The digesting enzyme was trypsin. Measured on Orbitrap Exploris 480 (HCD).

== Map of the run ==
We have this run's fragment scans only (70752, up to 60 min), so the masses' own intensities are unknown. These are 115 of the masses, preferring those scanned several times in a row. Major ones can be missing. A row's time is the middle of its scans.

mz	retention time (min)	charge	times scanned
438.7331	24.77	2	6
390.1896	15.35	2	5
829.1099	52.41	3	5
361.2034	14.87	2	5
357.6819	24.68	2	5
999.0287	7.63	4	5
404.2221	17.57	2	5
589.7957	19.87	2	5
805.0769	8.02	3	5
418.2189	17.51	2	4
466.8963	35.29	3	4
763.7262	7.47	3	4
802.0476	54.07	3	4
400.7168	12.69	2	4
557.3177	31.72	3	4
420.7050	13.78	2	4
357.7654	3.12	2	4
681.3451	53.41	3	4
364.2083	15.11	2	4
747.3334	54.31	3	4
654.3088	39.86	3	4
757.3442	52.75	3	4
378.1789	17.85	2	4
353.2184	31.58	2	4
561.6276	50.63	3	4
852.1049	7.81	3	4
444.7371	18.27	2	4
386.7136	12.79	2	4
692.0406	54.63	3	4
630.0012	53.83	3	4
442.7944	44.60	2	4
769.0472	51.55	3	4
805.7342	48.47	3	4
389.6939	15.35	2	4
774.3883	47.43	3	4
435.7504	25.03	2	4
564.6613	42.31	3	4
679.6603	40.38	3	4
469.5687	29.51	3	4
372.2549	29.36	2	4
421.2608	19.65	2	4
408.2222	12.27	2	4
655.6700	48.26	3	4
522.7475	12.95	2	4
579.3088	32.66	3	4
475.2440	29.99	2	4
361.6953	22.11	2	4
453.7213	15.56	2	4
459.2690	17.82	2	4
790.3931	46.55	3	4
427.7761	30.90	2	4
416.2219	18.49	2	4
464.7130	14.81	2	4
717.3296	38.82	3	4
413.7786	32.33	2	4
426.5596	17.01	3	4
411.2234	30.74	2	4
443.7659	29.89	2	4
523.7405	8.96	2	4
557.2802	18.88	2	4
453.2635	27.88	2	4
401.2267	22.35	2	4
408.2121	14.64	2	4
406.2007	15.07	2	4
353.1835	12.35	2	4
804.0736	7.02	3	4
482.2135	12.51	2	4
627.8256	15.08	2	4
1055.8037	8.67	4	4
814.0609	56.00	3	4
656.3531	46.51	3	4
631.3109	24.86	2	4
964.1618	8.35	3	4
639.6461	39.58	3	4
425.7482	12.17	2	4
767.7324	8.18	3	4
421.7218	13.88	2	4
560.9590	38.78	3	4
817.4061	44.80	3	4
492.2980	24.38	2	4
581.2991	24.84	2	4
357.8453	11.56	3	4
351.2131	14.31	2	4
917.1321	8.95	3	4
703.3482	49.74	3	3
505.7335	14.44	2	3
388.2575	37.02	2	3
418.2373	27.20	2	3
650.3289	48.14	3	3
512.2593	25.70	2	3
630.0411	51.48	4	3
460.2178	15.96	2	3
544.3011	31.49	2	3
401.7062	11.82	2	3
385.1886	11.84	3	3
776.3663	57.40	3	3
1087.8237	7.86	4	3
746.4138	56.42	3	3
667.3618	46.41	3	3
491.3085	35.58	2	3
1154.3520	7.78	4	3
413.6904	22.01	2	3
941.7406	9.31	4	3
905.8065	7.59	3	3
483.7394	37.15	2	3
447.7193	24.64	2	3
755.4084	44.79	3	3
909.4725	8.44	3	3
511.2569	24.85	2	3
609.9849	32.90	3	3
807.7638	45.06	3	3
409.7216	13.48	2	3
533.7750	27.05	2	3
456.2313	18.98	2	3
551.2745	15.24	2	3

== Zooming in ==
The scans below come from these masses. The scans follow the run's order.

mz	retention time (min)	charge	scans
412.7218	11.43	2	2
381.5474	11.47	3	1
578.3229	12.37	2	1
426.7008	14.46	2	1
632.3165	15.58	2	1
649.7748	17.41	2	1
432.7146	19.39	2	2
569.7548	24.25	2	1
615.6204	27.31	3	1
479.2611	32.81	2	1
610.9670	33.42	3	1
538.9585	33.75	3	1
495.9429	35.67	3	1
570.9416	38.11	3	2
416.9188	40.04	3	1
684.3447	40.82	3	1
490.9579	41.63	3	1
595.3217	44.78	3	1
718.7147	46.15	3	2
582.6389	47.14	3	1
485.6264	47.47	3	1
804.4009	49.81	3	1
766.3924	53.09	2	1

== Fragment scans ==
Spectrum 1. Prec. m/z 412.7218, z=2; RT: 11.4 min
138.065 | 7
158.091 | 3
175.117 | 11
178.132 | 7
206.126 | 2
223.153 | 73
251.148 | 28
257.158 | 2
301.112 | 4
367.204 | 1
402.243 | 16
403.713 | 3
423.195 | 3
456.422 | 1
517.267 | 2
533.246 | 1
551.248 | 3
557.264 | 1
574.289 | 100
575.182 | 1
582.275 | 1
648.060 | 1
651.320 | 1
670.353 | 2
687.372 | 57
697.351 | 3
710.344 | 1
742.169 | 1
Best hit: HIGDQVR
P(correct): 0.99
Labelled peaks:
  175.117 y1
  402.243 y3
  517.267 y4
  574.289 y5
  687.372 y6
  251.148 b2
  423.195 b4
  551.248 b5
  158.091 y1-NH3
  257.158 y2-NH3
  557.264 y5-NH3
  533.246 b5-H2O
  223.153 a2
  403.713 prec-H2O++
  301.112 GDQ internal

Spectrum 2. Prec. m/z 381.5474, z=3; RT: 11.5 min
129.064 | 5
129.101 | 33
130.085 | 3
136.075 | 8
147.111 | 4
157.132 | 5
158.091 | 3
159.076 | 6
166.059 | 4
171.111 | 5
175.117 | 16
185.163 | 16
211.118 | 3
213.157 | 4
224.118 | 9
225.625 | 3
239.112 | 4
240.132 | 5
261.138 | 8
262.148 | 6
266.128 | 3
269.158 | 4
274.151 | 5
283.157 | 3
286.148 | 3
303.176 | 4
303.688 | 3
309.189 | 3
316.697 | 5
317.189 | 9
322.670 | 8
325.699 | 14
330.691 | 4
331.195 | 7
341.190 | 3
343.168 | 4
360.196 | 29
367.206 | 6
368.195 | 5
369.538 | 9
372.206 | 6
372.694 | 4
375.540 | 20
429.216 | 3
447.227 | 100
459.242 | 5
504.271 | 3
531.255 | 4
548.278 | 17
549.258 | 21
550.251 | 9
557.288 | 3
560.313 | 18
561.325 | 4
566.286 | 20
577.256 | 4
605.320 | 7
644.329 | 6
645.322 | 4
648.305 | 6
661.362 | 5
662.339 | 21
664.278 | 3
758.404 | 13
Best hit: QQKPTLSGQR
P(correct): 0.99
Labelled peaks:
  175.117 y1
  303.176 y2
  360.196 y3
  447.227 y4
  224.118 y4++
  560.313 y5
  661.362 y6
  758.404 y7
  158.091 y1-NH3
  286.148 y2-NH3
  343.168 y3-NH3
  429.216 y4-H2O
  644.329 y6-NH3
  322.670 y6-NH3++
  239.112 b2-H2O
  367.206 b3-H2O
  368.195 b3-NH3
  566.286 b5-NH3
  283.157 b5-H2O++
  375.540 prec-H2O+++

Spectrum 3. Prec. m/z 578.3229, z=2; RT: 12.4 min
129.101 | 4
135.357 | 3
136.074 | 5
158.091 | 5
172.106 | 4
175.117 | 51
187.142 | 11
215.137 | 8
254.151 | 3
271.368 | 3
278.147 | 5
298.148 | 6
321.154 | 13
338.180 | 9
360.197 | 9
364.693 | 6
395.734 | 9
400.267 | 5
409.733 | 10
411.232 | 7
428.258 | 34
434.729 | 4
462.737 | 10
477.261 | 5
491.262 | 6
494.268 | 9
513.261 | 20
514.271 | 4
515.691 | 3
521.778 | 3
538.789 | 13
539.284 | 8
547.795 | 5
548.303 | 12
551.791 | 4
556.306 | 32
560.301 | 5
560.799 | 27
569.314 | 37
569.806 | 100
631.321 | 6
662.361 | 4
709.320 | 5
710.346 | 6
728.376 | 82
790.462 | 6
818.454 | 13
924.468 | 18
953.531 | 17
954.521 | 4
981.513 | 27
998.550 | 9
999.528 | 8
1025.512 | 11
Best hit: LTGRPHGVYR
P(correct): 0.99
Labelled peaks:
  175.117 y1
  338.180 y2
  494.268 y4
  631.321 y5
  728.376 y6
  364.693 y6++
  521.778 y9++
  215.137 b2
  428.258 b4
  662.361 b6
  360.197 b7++
  818.454 b8
  409.733 b8++
  981.513 b9
  491.262 b9++
  158.091 y1-NH3
  321.154 y2-NH3
  924.468 y8-NH3
  462.737 y8-NH3++
  1025.512 y9-NH3
  513.261 y9-NH3++
  254.151 b3-H2O
  411.232 b4-NH3
  187.142 a2
  790.462 a8
  569.314 prec-H2O++
  569.806 prec-NH3++
  136.074 Y immonium

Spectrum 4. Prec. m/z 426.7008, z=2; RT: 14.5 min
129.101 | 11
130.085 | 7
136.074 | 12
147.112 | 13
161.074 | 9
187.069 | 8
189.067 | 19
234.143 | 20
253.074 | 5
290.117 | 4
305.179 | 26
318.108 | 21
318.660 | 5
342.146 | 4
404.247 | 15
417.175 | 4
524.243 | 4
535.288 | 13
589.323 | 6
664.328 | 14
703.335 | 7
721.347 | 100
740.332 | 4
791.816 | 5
Best hit: MGEMVASK
P(correct): 0.99
Labelled peaks:
  147.112 y1
  234.143 y2
  305.179 y3
  404.247 y4
  535.288 y5
  664.328 y6
  721.347 y7
  189.067 b2
  318.108 b3
  129.101 y1-H2O
  130.085 y1-NH3
  703.335 y7-H2O
  161.074 a2
  290.117 a3
  187.069 GE internal
  417.175 GEMV internal

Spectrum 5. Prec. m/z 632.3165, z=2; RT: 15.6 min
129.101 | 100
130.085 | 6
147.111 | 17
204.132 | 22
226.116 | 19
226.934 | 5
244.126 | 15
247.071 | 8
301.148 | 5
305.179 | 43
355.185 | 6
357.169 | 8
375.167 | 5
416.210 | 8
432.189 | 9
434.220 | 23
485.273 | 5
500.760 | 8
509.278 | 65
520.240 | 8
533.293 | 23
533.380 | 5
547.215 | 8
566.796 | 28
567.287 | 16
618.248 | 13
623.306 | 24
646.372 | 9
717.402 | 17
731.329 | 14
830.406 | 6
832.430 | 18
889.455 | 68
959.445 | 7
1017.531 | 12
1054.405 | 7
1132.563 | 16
Best hit: QAMTDIGLESAK
P(correct): 0.90
Labelled peaks:
  147.111 y1
  305.179 y3
  434.220 y4
  717.402 y7
  832.430 y8
  432.189 b4
  547.215 b5
  830.406 b8
  959.445 b9
  129.101 y1-H2O
  130.085 y1-NH3
  416.210 y4-H2O
  623.306 prec-H2O++

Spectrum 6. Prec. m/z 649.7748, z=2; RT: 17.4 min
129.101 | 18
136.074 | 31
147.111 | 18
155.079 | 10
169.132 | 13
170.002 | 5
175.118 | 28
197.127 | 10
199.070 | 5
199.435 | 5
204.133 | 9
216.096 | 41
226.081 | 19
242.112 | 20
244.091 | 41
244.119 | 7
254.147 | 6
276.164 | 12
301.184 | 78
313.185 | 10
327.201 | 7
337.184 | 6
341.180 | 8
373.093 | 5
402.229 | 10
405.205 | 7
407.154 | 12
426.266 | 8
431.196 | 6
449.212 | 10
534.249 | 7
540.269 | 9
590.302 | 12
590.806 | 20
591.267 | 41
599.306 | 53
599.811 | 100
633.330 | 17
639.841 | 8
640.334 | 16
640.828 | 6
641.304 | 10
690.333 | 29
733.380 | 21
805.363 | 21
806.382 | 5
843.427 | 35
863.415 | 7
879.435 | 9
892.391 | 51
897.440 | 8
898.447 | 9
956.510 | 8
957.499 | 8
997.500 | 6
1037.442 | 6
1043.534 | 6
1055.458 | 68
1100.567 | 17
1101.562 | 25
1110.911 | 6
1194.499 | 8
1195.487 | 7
Best hit: NEYSDVGEETR
P(correct): 0.99
Labelled peaks:
  175.118 y1
  276.164 y2
  405.205 y3
  534.249 y4
  591.267 y5
  690.333 y6
  805.363 y7
  892.391 y8
  1055.458 y9
  244.091 b2
  407.154 b3
  1037.442 y9-H2O
  226.081 b2-H2O
  216.096 a2
  136.074 Y immonium

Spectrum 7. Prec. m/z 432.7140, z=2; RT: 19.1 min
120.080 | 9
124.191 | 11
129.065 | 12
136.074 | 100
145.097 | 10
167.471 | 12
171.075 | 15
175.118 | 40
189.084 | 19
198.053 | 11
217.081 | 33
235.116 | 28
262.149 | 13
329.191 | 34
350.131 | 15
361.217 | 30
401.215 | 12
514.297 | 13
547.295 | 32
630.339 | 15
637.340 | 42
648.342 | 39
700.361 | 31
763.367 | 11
Best hit: TDTWVSR
P(correct): 0.99
Labelled peaks:
  175.118 y1
  262.149 y2
  361.217 y3
  547.295 y4
  648.342 y5
  763.367 y6
  217.081 b2
  189.084 a2

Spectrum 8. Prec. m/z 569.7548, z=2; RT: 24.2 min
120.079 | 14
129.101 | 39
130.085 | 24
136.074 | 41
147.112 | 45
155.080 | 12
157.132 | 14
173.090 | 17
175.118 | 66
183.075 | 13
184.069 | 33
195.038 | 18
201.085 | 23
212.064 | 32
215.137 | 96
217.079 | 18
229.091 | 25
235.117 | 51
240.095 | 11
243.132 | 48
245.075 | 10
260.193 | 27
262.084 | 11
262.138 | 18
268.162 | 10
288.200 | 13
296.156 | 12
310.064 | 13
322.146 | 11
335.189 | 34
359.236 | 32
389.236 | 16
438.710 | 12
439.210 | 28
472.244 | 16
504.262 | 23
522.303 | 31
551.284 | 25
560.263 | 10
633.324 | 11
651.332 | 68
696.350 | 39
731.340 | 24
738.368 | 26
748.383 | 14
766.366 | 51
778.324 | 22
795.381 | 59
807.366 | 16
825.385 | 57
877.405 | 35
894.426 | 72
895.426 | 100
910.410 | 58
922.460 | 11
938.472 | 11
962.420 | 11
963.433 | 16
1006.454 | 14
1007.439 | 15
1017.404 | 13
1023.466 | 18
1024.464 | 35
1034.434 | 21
Best hit: NNDGSFDELK
P(correct): 0.99
Labelled peaks:
  147.112 y1
  260.193 y2
  389.236 y3
  504.262 y4
  651.332 y5
  738.368 y6
  795.381 y7
  910.410 y8
  1024.464 y9
  229.091 b2
  129.101 y1-H2O
  130.085 y1-NH3
  633.324 y5-H2O
  212.064 b2-NH3
  120.079 F immonium

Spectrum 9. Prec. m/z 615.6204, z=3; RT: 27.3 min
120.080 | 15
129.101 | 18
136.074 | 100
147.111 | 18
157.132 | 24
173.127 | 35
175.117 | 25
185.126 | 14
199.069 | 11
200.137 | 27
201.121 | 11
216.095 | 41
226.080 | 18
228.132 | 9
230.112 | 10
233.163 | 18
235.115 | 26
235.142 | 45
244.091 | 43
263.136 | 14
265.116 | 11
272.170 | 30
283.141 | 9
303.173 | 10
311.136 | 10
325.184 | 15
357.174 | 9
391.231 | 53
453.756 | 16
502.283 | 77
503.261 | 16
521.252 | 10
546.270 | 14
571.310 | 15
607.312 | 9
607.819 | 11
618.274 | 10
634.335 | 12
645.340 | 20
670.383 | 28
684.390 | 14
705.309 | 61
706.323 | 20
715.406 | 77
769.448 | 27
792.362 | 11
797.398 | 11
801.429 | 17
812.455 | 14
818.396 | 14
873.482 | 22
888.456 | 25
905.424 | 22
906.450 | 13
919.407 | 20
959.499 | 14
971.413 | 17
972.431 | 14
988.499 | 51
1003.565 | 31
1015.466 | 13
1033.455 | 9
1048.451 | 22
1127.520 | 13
Best hit: VYYEDTDASGVVYHAR
P(correct): 0.90
Labelled peaks:
  175.117 y1
  546.270 y4
  645.340 y5
  801.429 y7
  888.456 y8
  959.499 y9
  263.136 b2
  235.142 a2
  136.074 Y immonium

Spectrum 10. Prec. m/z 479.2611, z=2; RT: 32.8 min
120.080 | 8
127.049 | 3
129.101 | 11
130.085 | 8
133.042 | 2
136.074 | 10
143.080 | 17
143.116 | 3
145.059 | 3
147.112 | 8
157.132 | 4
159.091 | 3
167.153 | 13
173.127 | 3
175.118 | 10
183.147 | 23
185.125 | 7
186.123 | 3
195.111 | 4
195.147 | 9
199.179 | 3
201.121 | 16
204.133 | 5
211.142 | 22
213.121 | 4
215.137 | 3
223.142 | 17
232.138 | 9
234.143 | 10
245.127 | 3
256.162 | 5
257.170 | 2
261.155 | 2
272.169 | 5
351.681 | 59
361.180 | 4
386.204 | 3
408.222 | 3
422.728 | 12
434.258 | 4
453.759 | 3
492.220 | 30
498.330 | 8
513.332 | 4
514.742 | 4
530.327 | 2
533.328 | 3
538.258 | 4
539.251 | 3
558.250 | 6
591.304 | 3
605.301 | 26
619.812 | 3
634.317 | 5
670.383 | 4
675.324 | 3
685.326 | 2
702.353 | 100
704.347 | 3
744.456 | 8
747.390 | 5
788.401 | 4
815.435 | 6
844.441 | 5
Best hit: AALPLMEGR
P(correct): 0.99
Labelled peaks:
  175.118 y1
  232.138 y2
  361.180 y3
  492.220 y4
  605.301 y5
  702.353 y6
  351.681 y6++
  815.435 y7
  408.222 y7++
  143.080 b2
  256.162 b3
  685.326 y6-NH3
  157.132 AL-CO internal
  183.147 LP-CO internal
  185.125 AL internal
  211.142 LP internal

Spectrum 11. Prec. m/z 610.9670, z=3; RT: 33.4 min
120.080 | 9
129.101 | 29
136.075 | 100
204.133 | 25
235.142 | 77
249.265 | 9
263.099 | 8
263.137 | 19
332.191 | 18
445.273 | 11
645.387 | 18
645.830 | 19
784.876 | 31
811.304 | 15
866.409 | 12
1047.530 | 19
Best hit: not identified

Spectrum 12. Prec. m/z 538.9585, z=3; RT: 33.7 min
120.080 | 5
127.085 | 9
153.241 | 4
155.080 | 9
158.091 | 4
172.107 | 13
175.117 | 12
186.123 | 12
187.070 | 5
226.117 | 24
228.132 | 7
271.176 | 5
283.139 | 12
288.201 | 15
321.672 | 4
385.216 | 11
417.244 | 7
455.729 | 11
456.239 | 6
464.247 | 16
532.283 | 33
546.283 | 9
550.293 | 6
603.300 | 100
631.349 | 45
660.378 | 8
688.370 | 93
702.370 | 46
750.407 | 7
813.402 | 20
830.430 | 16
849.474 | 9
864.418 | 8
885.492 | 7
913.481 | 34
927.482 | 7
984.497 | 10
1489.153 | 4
Best hit: RVEFVGPQVGEELR
P(correct): 0.99
Labelled peaks:
  175.117 y1
  288.201 y2
  417.244 y3
  546.283 y4
  603.300 y5
  702.370 y6
  830.430 y7
  927.482 y8
  464.247 y8++
  984.497 y9
  385.216 b3
  532.283 b4
  631.349 b5
  688.370 b6
  913.481 b8
  158.091 y1-NH3
  271.176 y2-NH3
  813.402 y7-NH3
  455.729 y8-NH3++
  120.080 b2-NH3++
  660.378 a6
  127.085 GP-CO internal
  155.080 GP internal
  187.070 GE internal
  226.117 PQ internal
  228.132 QV internal
  283.139 GPQ internal

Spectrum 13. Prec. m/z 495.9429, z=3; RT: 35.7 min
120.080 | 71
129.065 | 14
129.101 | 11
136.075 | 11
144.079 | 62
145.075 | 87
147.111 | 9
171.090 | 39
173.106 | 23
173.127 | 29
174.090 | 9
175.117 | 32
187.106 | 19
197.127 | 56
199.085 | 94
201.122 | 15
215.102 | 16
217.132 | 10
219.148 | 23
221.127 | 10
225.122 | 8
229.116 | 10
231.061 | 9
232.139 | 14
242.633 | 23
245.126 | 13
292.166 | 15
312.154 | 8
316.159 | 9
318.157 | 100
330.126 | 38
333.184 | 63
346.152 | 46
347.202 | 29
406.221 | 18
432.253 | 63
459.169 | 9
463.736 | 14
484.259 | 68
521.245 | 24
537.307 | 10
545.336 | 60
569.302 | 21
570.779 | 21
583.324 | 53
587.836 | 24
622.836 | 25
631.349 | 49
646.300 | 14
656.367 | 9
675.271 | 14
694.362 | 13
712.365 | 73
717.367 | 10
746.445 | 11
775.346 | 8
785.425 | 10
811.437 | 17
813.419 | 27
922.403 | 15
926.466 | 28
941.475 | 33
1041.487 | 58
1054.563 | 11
Best hit: no confident match

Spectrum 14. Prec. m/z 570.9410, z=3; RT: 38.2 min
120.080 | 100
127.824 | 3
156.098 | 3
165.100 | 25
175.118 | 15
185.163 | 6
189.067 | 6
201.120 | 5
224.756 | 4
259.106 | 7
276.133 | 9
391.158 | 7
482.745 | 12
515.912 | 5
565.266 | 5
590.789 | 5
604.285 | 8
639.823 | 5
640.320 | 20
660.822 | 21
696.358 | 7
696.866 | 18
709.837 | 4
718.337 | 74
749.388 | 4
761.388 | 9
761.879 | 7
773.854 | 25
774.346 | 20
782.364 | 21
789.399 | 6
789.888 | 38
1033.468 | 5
Best hit: FQDLNEFREEIDR
P(correct): 0.99
Labelled peaks:
  175.118 y1
  482.745 y7++
  604.285 y9++
  660.822 y10++
  718.337 y11++
  782.364 y12++
  276.133 b2
  391.158 b3
  709.837 y11-NH3++
  773.854 y12-NH3++
  259.106 b2-NH3
  1033.468 b8-NH3
  565.266 prec-NH3+++
  120.080 F immonium

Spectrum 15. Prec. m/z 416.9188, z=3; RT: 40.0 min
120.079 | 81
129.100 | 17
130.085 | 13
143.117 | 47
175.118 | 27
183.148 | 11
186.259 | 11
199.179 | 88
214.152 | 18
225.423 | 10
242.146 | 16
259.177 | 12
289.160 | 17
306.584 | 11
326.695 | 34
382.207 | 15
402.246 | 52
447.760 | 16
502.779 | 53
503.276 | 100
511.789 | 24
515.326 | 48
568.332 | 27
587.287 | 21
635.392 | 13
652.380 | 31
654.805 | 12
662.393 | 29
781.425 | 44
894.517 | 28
Best hit: LLQIEHLLNR
P(correct): 0.99
Labelled peaks:
  175.118 y1
  289.160 y2
  402.246 y3
  515.326 y4
  652.380 y5
  326.695 y5++
  781.425 y6
  894.517 y7
  447.760 y7++
  511.789 y8++
  568.332 y9++
  382.207 y6-H2O++
  502.779 y8-H2O++
  503.276 y8-NH3++
  199.179 a2

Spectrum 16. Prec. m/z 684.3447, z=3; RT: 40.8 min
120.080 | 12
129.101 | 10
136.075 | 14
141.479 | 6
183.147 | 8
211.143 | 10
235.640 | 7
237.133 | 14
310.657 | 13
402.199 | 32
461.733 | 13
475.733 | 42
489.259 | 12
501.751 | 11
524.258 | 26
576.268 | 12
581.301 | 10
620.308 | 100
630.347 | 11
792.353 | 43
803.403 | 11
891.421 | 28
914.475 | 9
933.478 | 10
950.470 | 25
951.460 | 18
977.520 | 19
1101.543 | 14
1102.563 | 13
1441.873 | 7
Best hit: VHMAHINFPLVGDPAYGGR
P(correct): 0.90
Labelled peaks:
  620.308 y6
  310.657 y6++
  792.353 y8
  891.421 y9
  1101.543 y11
  237.133 b2
  576.268 b5
  803.403 b7
  402.199 b7++
  950.470 b8
  475.733 b8++
  524.258 b9++
  183.147 PL-CO internal
  211.143 PL internal
  120.080 F immonium
  136.075 Y immonium

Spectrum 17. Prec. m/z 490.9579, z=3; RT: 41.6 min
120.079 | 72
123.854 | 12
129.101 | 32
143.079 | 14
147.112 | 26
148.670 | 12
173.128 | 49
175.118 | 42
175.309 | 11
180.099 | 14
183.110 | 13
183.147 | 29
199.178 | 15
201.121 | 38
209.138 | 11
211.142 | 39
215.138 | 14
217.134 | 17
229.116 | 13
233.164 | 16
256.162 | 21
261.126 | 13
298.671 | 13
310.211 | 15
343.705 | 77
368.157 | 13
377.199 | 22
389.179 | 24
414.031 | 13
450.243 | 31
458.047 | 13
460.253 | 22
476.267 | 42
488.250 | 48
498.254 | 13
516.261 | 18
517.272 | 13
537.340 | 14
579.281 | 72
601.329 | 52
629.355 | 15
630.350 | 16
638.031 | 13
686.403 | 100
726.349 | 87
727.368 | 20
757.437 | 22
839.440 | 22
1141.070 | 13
Best hit: LM(+15.99)QVILAPIVTEK
P(correct): 0.99
Labelled peaks:
  147.112 y1
  377.199 y3
  476.267 y4
  686.403 y6
  343.705 y6++
  757.437 y7
  261.126 b2
  389.179 b3
  488.250 b4
  601.329 b5
  129.101 y1-H2O
  180.099 y3-H2O++
  460.253 a4
  310.211 PIV internal
Likely interfering peptide: AALFEAFGR (2+), giving b2 143.079, y1 175.118, b3 256.162, y4 450.243, y5 579.281, y6 726.349

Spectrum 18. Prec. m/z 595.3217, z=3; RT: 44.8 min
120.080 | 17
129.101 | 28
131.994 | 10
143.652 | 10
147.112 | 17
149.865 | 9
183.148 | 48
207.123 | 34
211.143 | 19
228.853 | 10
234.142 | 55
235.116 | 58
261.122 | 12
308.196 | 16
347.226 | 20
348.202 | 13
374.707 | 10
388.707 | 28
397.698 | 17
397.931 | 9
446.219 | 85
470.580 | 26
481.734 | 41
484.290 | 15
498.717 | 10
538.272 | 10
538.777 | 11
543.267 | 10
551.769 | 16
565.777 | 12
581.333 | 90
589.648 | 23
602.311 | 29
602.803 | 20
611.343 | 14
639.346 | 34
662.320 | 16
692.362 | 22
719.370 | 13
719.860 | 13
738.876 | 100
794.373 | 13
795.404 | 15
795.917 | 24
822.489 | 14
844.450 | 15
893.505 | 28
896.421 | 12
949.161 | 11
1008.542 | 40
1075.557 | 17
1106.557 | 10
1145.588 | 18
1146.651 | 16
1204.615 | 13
Best hit: PPLPYAHDALQPHISK
P(correct): 0.99
Labelled peaks:
  147.112 y1
  234.142 y2
  347.226 y3
  484.290 y4
  581.333 y5
  822.489 y7
  893.505 y8
  1008.542 y9
  1145.588 y10
  738.876 y13++
  308.196 b3
  639.346 b6
  388.707 b7++
  446.219 b8++
  481.734 b9++
  1075.557 b10
  538.272 b10++
  602.311 b11++
  719.370 b13++
  129.101 y1-H2O
  692.362 y6-NH3
  589.648 prec-NH3+++
  183.148 PL-CO internal
  207.123 PH-CO internal
  211.143 PL internal
  235.116 PH internal
  261.122 PY internal
  348.202 PHI internal
  538.777 b10++ iso1

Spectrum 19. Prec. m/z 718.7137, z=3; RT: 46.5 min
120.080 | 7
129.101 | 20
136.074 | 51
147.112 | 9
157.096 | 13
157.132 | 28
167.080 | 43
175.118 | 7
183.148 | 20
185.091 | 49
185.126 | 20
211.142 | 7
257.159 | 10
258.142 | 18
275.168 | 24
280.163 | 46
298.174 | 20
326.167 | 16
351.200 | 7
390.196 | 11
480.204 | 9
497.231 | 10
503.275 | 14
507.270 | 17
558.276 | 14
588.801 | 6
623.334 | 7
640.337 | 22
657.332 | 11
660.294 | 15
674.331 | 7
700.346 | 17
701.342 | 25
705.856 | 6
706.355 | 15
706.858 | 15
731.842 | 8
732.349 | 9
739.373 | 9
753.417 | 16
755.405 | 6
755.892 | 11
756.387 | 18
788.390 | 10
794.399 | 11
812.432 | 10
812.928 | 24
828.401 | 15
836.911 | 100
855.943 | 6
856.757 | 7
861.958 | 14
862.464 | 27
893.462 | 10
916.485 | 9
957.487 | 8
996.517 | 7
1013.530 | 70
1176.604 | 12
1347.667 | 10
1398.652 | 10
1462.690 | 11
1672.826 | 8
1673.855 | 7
Best hit: LAPSLPLDGNYPYLHLDQK
P(correct): 0.99
Labelled peaks:
  147.112 y1
  275.168 y2
  390.196 y3
  503.275 y4
  640.337 y5
  753.417 y6
  916.485 y7
  1013.530 y8
  507.270 y8++
  1176.604 y9
  588.801 y9++
  1347.667 y11
  674.331 y11++
  1462.690 y12
  731.842 y12++
  788.390 y13++
  1672.826 y14
  836.911 y14++
  893.462 y15++
  657.332 y17+++
  185.126 b2
  129.101 y1-H2O
  257.159 y2-H2O
  258.142 y2-NH3
  996.517 y8-NH3
  828.401 y14-NH3++
  351.200 b4-H2O
  157.132 a2
  157.096 PS-CO internal
  167.080 PS-H2O internal
  183.148 LP-CO internal
  185.091 PS internal
  211.142 LP internal
  280.163 PSL-H2O internal
  298.174 PSL internal
  326.167 PLD internal
  497.231 PLDGN internal
  623.334 PSLPLD internal
  660.294 PLDGNY internal
  739.373 PYLHLD internal
  136.074 Y immonium
  732.349 y12++ iso1

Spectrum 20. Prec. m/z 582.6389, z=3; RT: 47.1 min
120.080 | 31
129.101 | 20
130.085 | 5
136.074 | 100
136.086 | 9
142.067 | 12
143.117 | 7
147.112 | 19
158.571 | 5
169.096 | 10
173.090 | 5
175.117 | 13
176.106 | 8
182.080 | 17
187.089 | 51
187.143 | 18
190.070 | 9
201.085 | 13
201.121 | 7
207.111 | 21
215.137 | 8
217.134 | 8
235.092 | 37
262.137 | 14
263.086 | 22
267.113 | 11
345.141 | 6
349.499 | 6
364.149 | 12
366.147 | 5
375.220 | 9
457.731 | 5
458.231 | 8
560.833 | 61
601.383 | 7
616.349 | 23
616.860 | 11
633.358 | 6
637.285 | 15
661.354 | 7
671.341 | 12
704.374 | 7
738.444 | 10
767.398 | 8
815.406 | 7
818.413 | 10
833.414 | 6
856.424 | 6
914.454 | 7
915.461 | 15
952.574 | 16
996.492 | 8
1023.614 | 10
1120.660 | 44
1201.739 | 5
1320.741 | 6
Best hit: MMYAEPATLHLLLDK
P(correct): 0.99
Labelled peaks:
  147.112 y1
  262.137 y2
  375.220 y3
  601.383 y5
  738.444 y6
  952.574 y8
  1023.614 y9
  1120.660 y10
  560.833 y10++
  1320.741 y12
  263.086 b2
  129.101 y1-H2O
  130.085 y1-NH3
  616.349 y11-H2O++
  235.092 a2
  169.096 PA internal
  173.090 AT internal
  187.143 TL-CO internal
  201.085 AE internal
  215.137 TL internal
  364.149 YAE internal
  366.147 MYA internal
  136.074 Y immonium

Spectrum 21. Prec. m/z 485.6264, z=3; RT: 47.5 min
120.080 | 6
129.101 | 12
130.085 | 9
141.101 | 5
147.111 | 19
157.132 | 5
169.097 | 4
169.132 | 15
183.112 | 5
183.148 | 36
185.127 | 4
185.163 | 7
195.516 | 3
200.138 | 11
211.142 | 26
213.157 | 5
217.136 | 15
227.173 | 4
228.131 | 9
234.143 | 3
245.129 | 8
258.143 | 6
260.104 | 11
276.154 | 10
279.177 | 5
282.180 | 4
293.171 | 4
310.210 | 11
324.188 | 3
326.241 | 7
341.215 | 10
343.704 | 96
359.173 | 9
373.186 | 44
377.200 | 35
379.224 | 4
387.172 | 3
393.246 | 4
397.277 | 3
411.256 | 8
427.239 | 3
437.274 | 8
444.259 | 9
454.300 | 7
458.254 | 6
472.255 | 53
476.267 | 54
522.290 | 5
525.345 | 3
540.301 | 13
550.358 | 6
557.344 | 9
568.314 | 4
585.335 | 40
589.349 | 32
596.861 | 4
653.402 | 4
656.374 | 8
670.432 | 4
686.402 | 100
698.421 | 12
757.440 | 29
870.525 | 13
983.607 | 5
Against scan 17, this peptide measures about 15.99 Da lighter. Shared peaks include that scan's y1, y3, y4, y6, y6++ and y7. Moved by the same mass: scan 17's b2 to 245.129, b3 to 373.186, b4 to 472.255, b5 to 585.335.
Best hit: LMQVILAPIVTEK
P(correct): 0.99
Labelled peaks:
  147.111 y1
  276.154 y2
  377.200 y3
  476.267 y4
  589.349 y5
  686.402 y6
  343.704 y6++
  757.440 y7
  379.224 y7++
  870.525 y8
  983.607 y9
  245.129 b2
  373.186 b3
  472.255 b4
  585.335 b5
  698.421 b6
  129.101 y1-H2O
  130.085 y1-NH3
  258.143 y2-H2O
  458.254 y4-H2O
  596.861 y11-H2O++
  568.314 b5-NH3
  217.136 a2
  444.259 a4
  557.344 a5
  141.101 AP-CO internal
  157.132 LA-CO internal
  169.097 AP internal
  183.148 PI-CO internal
  185.127 LA internal
  185.163 VI-CO internal
  200.138 QV-CO internal
  211.142 PI internal
  213.157 VI internal
  227.173 IL internal
  228.131 QV internal
  260.104 MQ internal
  282.180 LAP internal
  310.210 PIV internal
  326.241 VIL internal
  341.215 QVI internal
  359.173 MQV internal
  397.277 VILA internal
  411.256 PIVT internal
  454.300 QVIL internal
  540.301 PIVTE internal

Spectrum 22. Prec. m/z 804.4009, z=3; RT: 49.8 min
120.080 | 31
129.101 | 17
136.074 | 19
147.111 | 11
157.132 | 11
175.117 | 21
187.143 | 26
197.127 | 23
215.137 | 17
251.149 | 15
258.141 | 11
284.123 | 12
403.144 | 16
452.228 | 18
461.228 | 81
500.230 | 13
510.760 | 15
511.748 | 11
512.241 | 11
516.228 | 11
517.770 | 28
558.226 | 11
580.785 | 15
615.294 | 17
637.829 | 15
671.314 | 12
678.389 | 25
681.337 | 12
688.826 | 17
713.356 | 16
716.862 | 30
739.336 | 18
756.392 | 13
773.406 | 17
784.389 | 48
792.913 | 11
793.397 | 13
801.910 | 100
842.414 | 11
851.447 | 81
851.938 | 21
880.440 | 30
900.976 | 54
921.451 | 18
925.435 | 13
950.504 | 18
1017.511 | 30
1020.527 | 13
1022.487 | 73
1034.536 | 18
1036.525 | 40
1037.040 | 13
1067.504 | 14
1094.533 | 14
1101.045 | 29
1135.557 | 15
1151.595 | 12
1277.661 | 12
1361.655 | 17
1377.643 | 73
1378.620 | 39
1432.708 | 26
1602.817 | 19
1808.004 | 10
Best hit: HSDAFLLHLPADVENFSELEK
P(correct): 0.90
Labelled peaks:
  147.111 y1
  1094.533 y9
  1377.643 y12
  1036.525 y18++
  558.226 b5
  671.314 b6
  784.389 b7
  921.451 b8
  461.228 b8++
  1034.536 b9
  517.770 b9++
  129.101 y1-H2O
  258.141 y2-H2O
  452.228 b8-H2O++
  284.123 PAD internal
  120.080 F immonium

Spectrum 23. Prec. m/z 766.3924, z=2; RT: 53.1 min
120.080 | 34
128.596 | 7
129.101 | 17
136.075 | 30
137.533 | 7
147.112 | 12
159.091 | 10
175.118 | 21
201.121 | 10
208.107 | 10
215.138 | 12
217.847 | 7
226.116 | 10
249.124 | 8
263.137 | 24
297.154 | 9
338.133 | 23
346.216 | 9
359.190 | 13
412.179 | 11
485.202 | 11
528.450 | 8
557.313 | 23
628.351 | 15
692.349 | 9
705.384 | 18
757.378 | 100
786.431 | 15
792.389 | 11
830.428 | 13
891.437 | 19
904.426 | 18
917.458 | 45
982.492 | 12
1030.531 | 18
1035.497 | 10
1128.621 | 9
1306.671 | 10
Best hit: QPEFLSAMAPWVR
P(correct): 0.99
Labelled peaks:
  175.118 y1
  557.313 y4
  628.351 y5
  830.428 y7
  917.458 y8
  1030.531 y9
  1306.671 y11
  226.116 b2
  904.426 b8
  208.107 b2-H2O
  338.133 b3-NH3
  485.202 b4-NH3
  757.378 prec-H2O++
  201.121 LS internal
  120.080 F immonium
  159.091 W immonium

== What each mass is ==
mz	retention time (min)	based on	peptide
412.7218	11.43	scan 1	HIGDQVR
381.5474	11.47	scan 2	QQKPTLSGQR
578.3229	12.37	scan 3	LTGRPHGVYR
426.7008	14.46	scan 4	MGEMVASK
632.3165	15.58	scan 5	QAMTDIGLESAK
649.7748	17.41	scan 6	NEYSDVGEETR
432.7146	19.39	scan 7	TDTWVSR
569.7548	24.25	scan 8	NNDGSFDELK
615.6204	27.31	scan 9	VYYEDTDASGVVYHAR
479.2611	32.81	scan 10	AALPLMEGR
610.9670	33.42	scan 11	no label
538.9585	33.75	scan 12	RVEFVGPQVGEELR
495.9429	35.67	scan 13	no label
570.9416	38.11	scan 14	FQDLNEFREEIDR
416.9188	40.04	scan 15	LLQIEHLLNR
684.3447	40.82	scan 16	VHMAHINFPLVGDPAYGGR
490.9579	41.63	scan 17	LM(+15.99)QVILAPIVTEK
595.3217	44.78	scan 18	PPLPYAHDALQPHISK
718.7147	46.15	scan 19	LAPSLPLDGNYPYLHLDQK
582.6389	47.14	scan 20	MMYAEPATLHLLLDK
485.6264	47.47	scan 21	LMQVILAPIVTEK
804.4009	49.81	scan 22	HSDAFLLHLPADVENFSELEK
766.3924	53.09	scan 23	QPEFLSAMAPWVR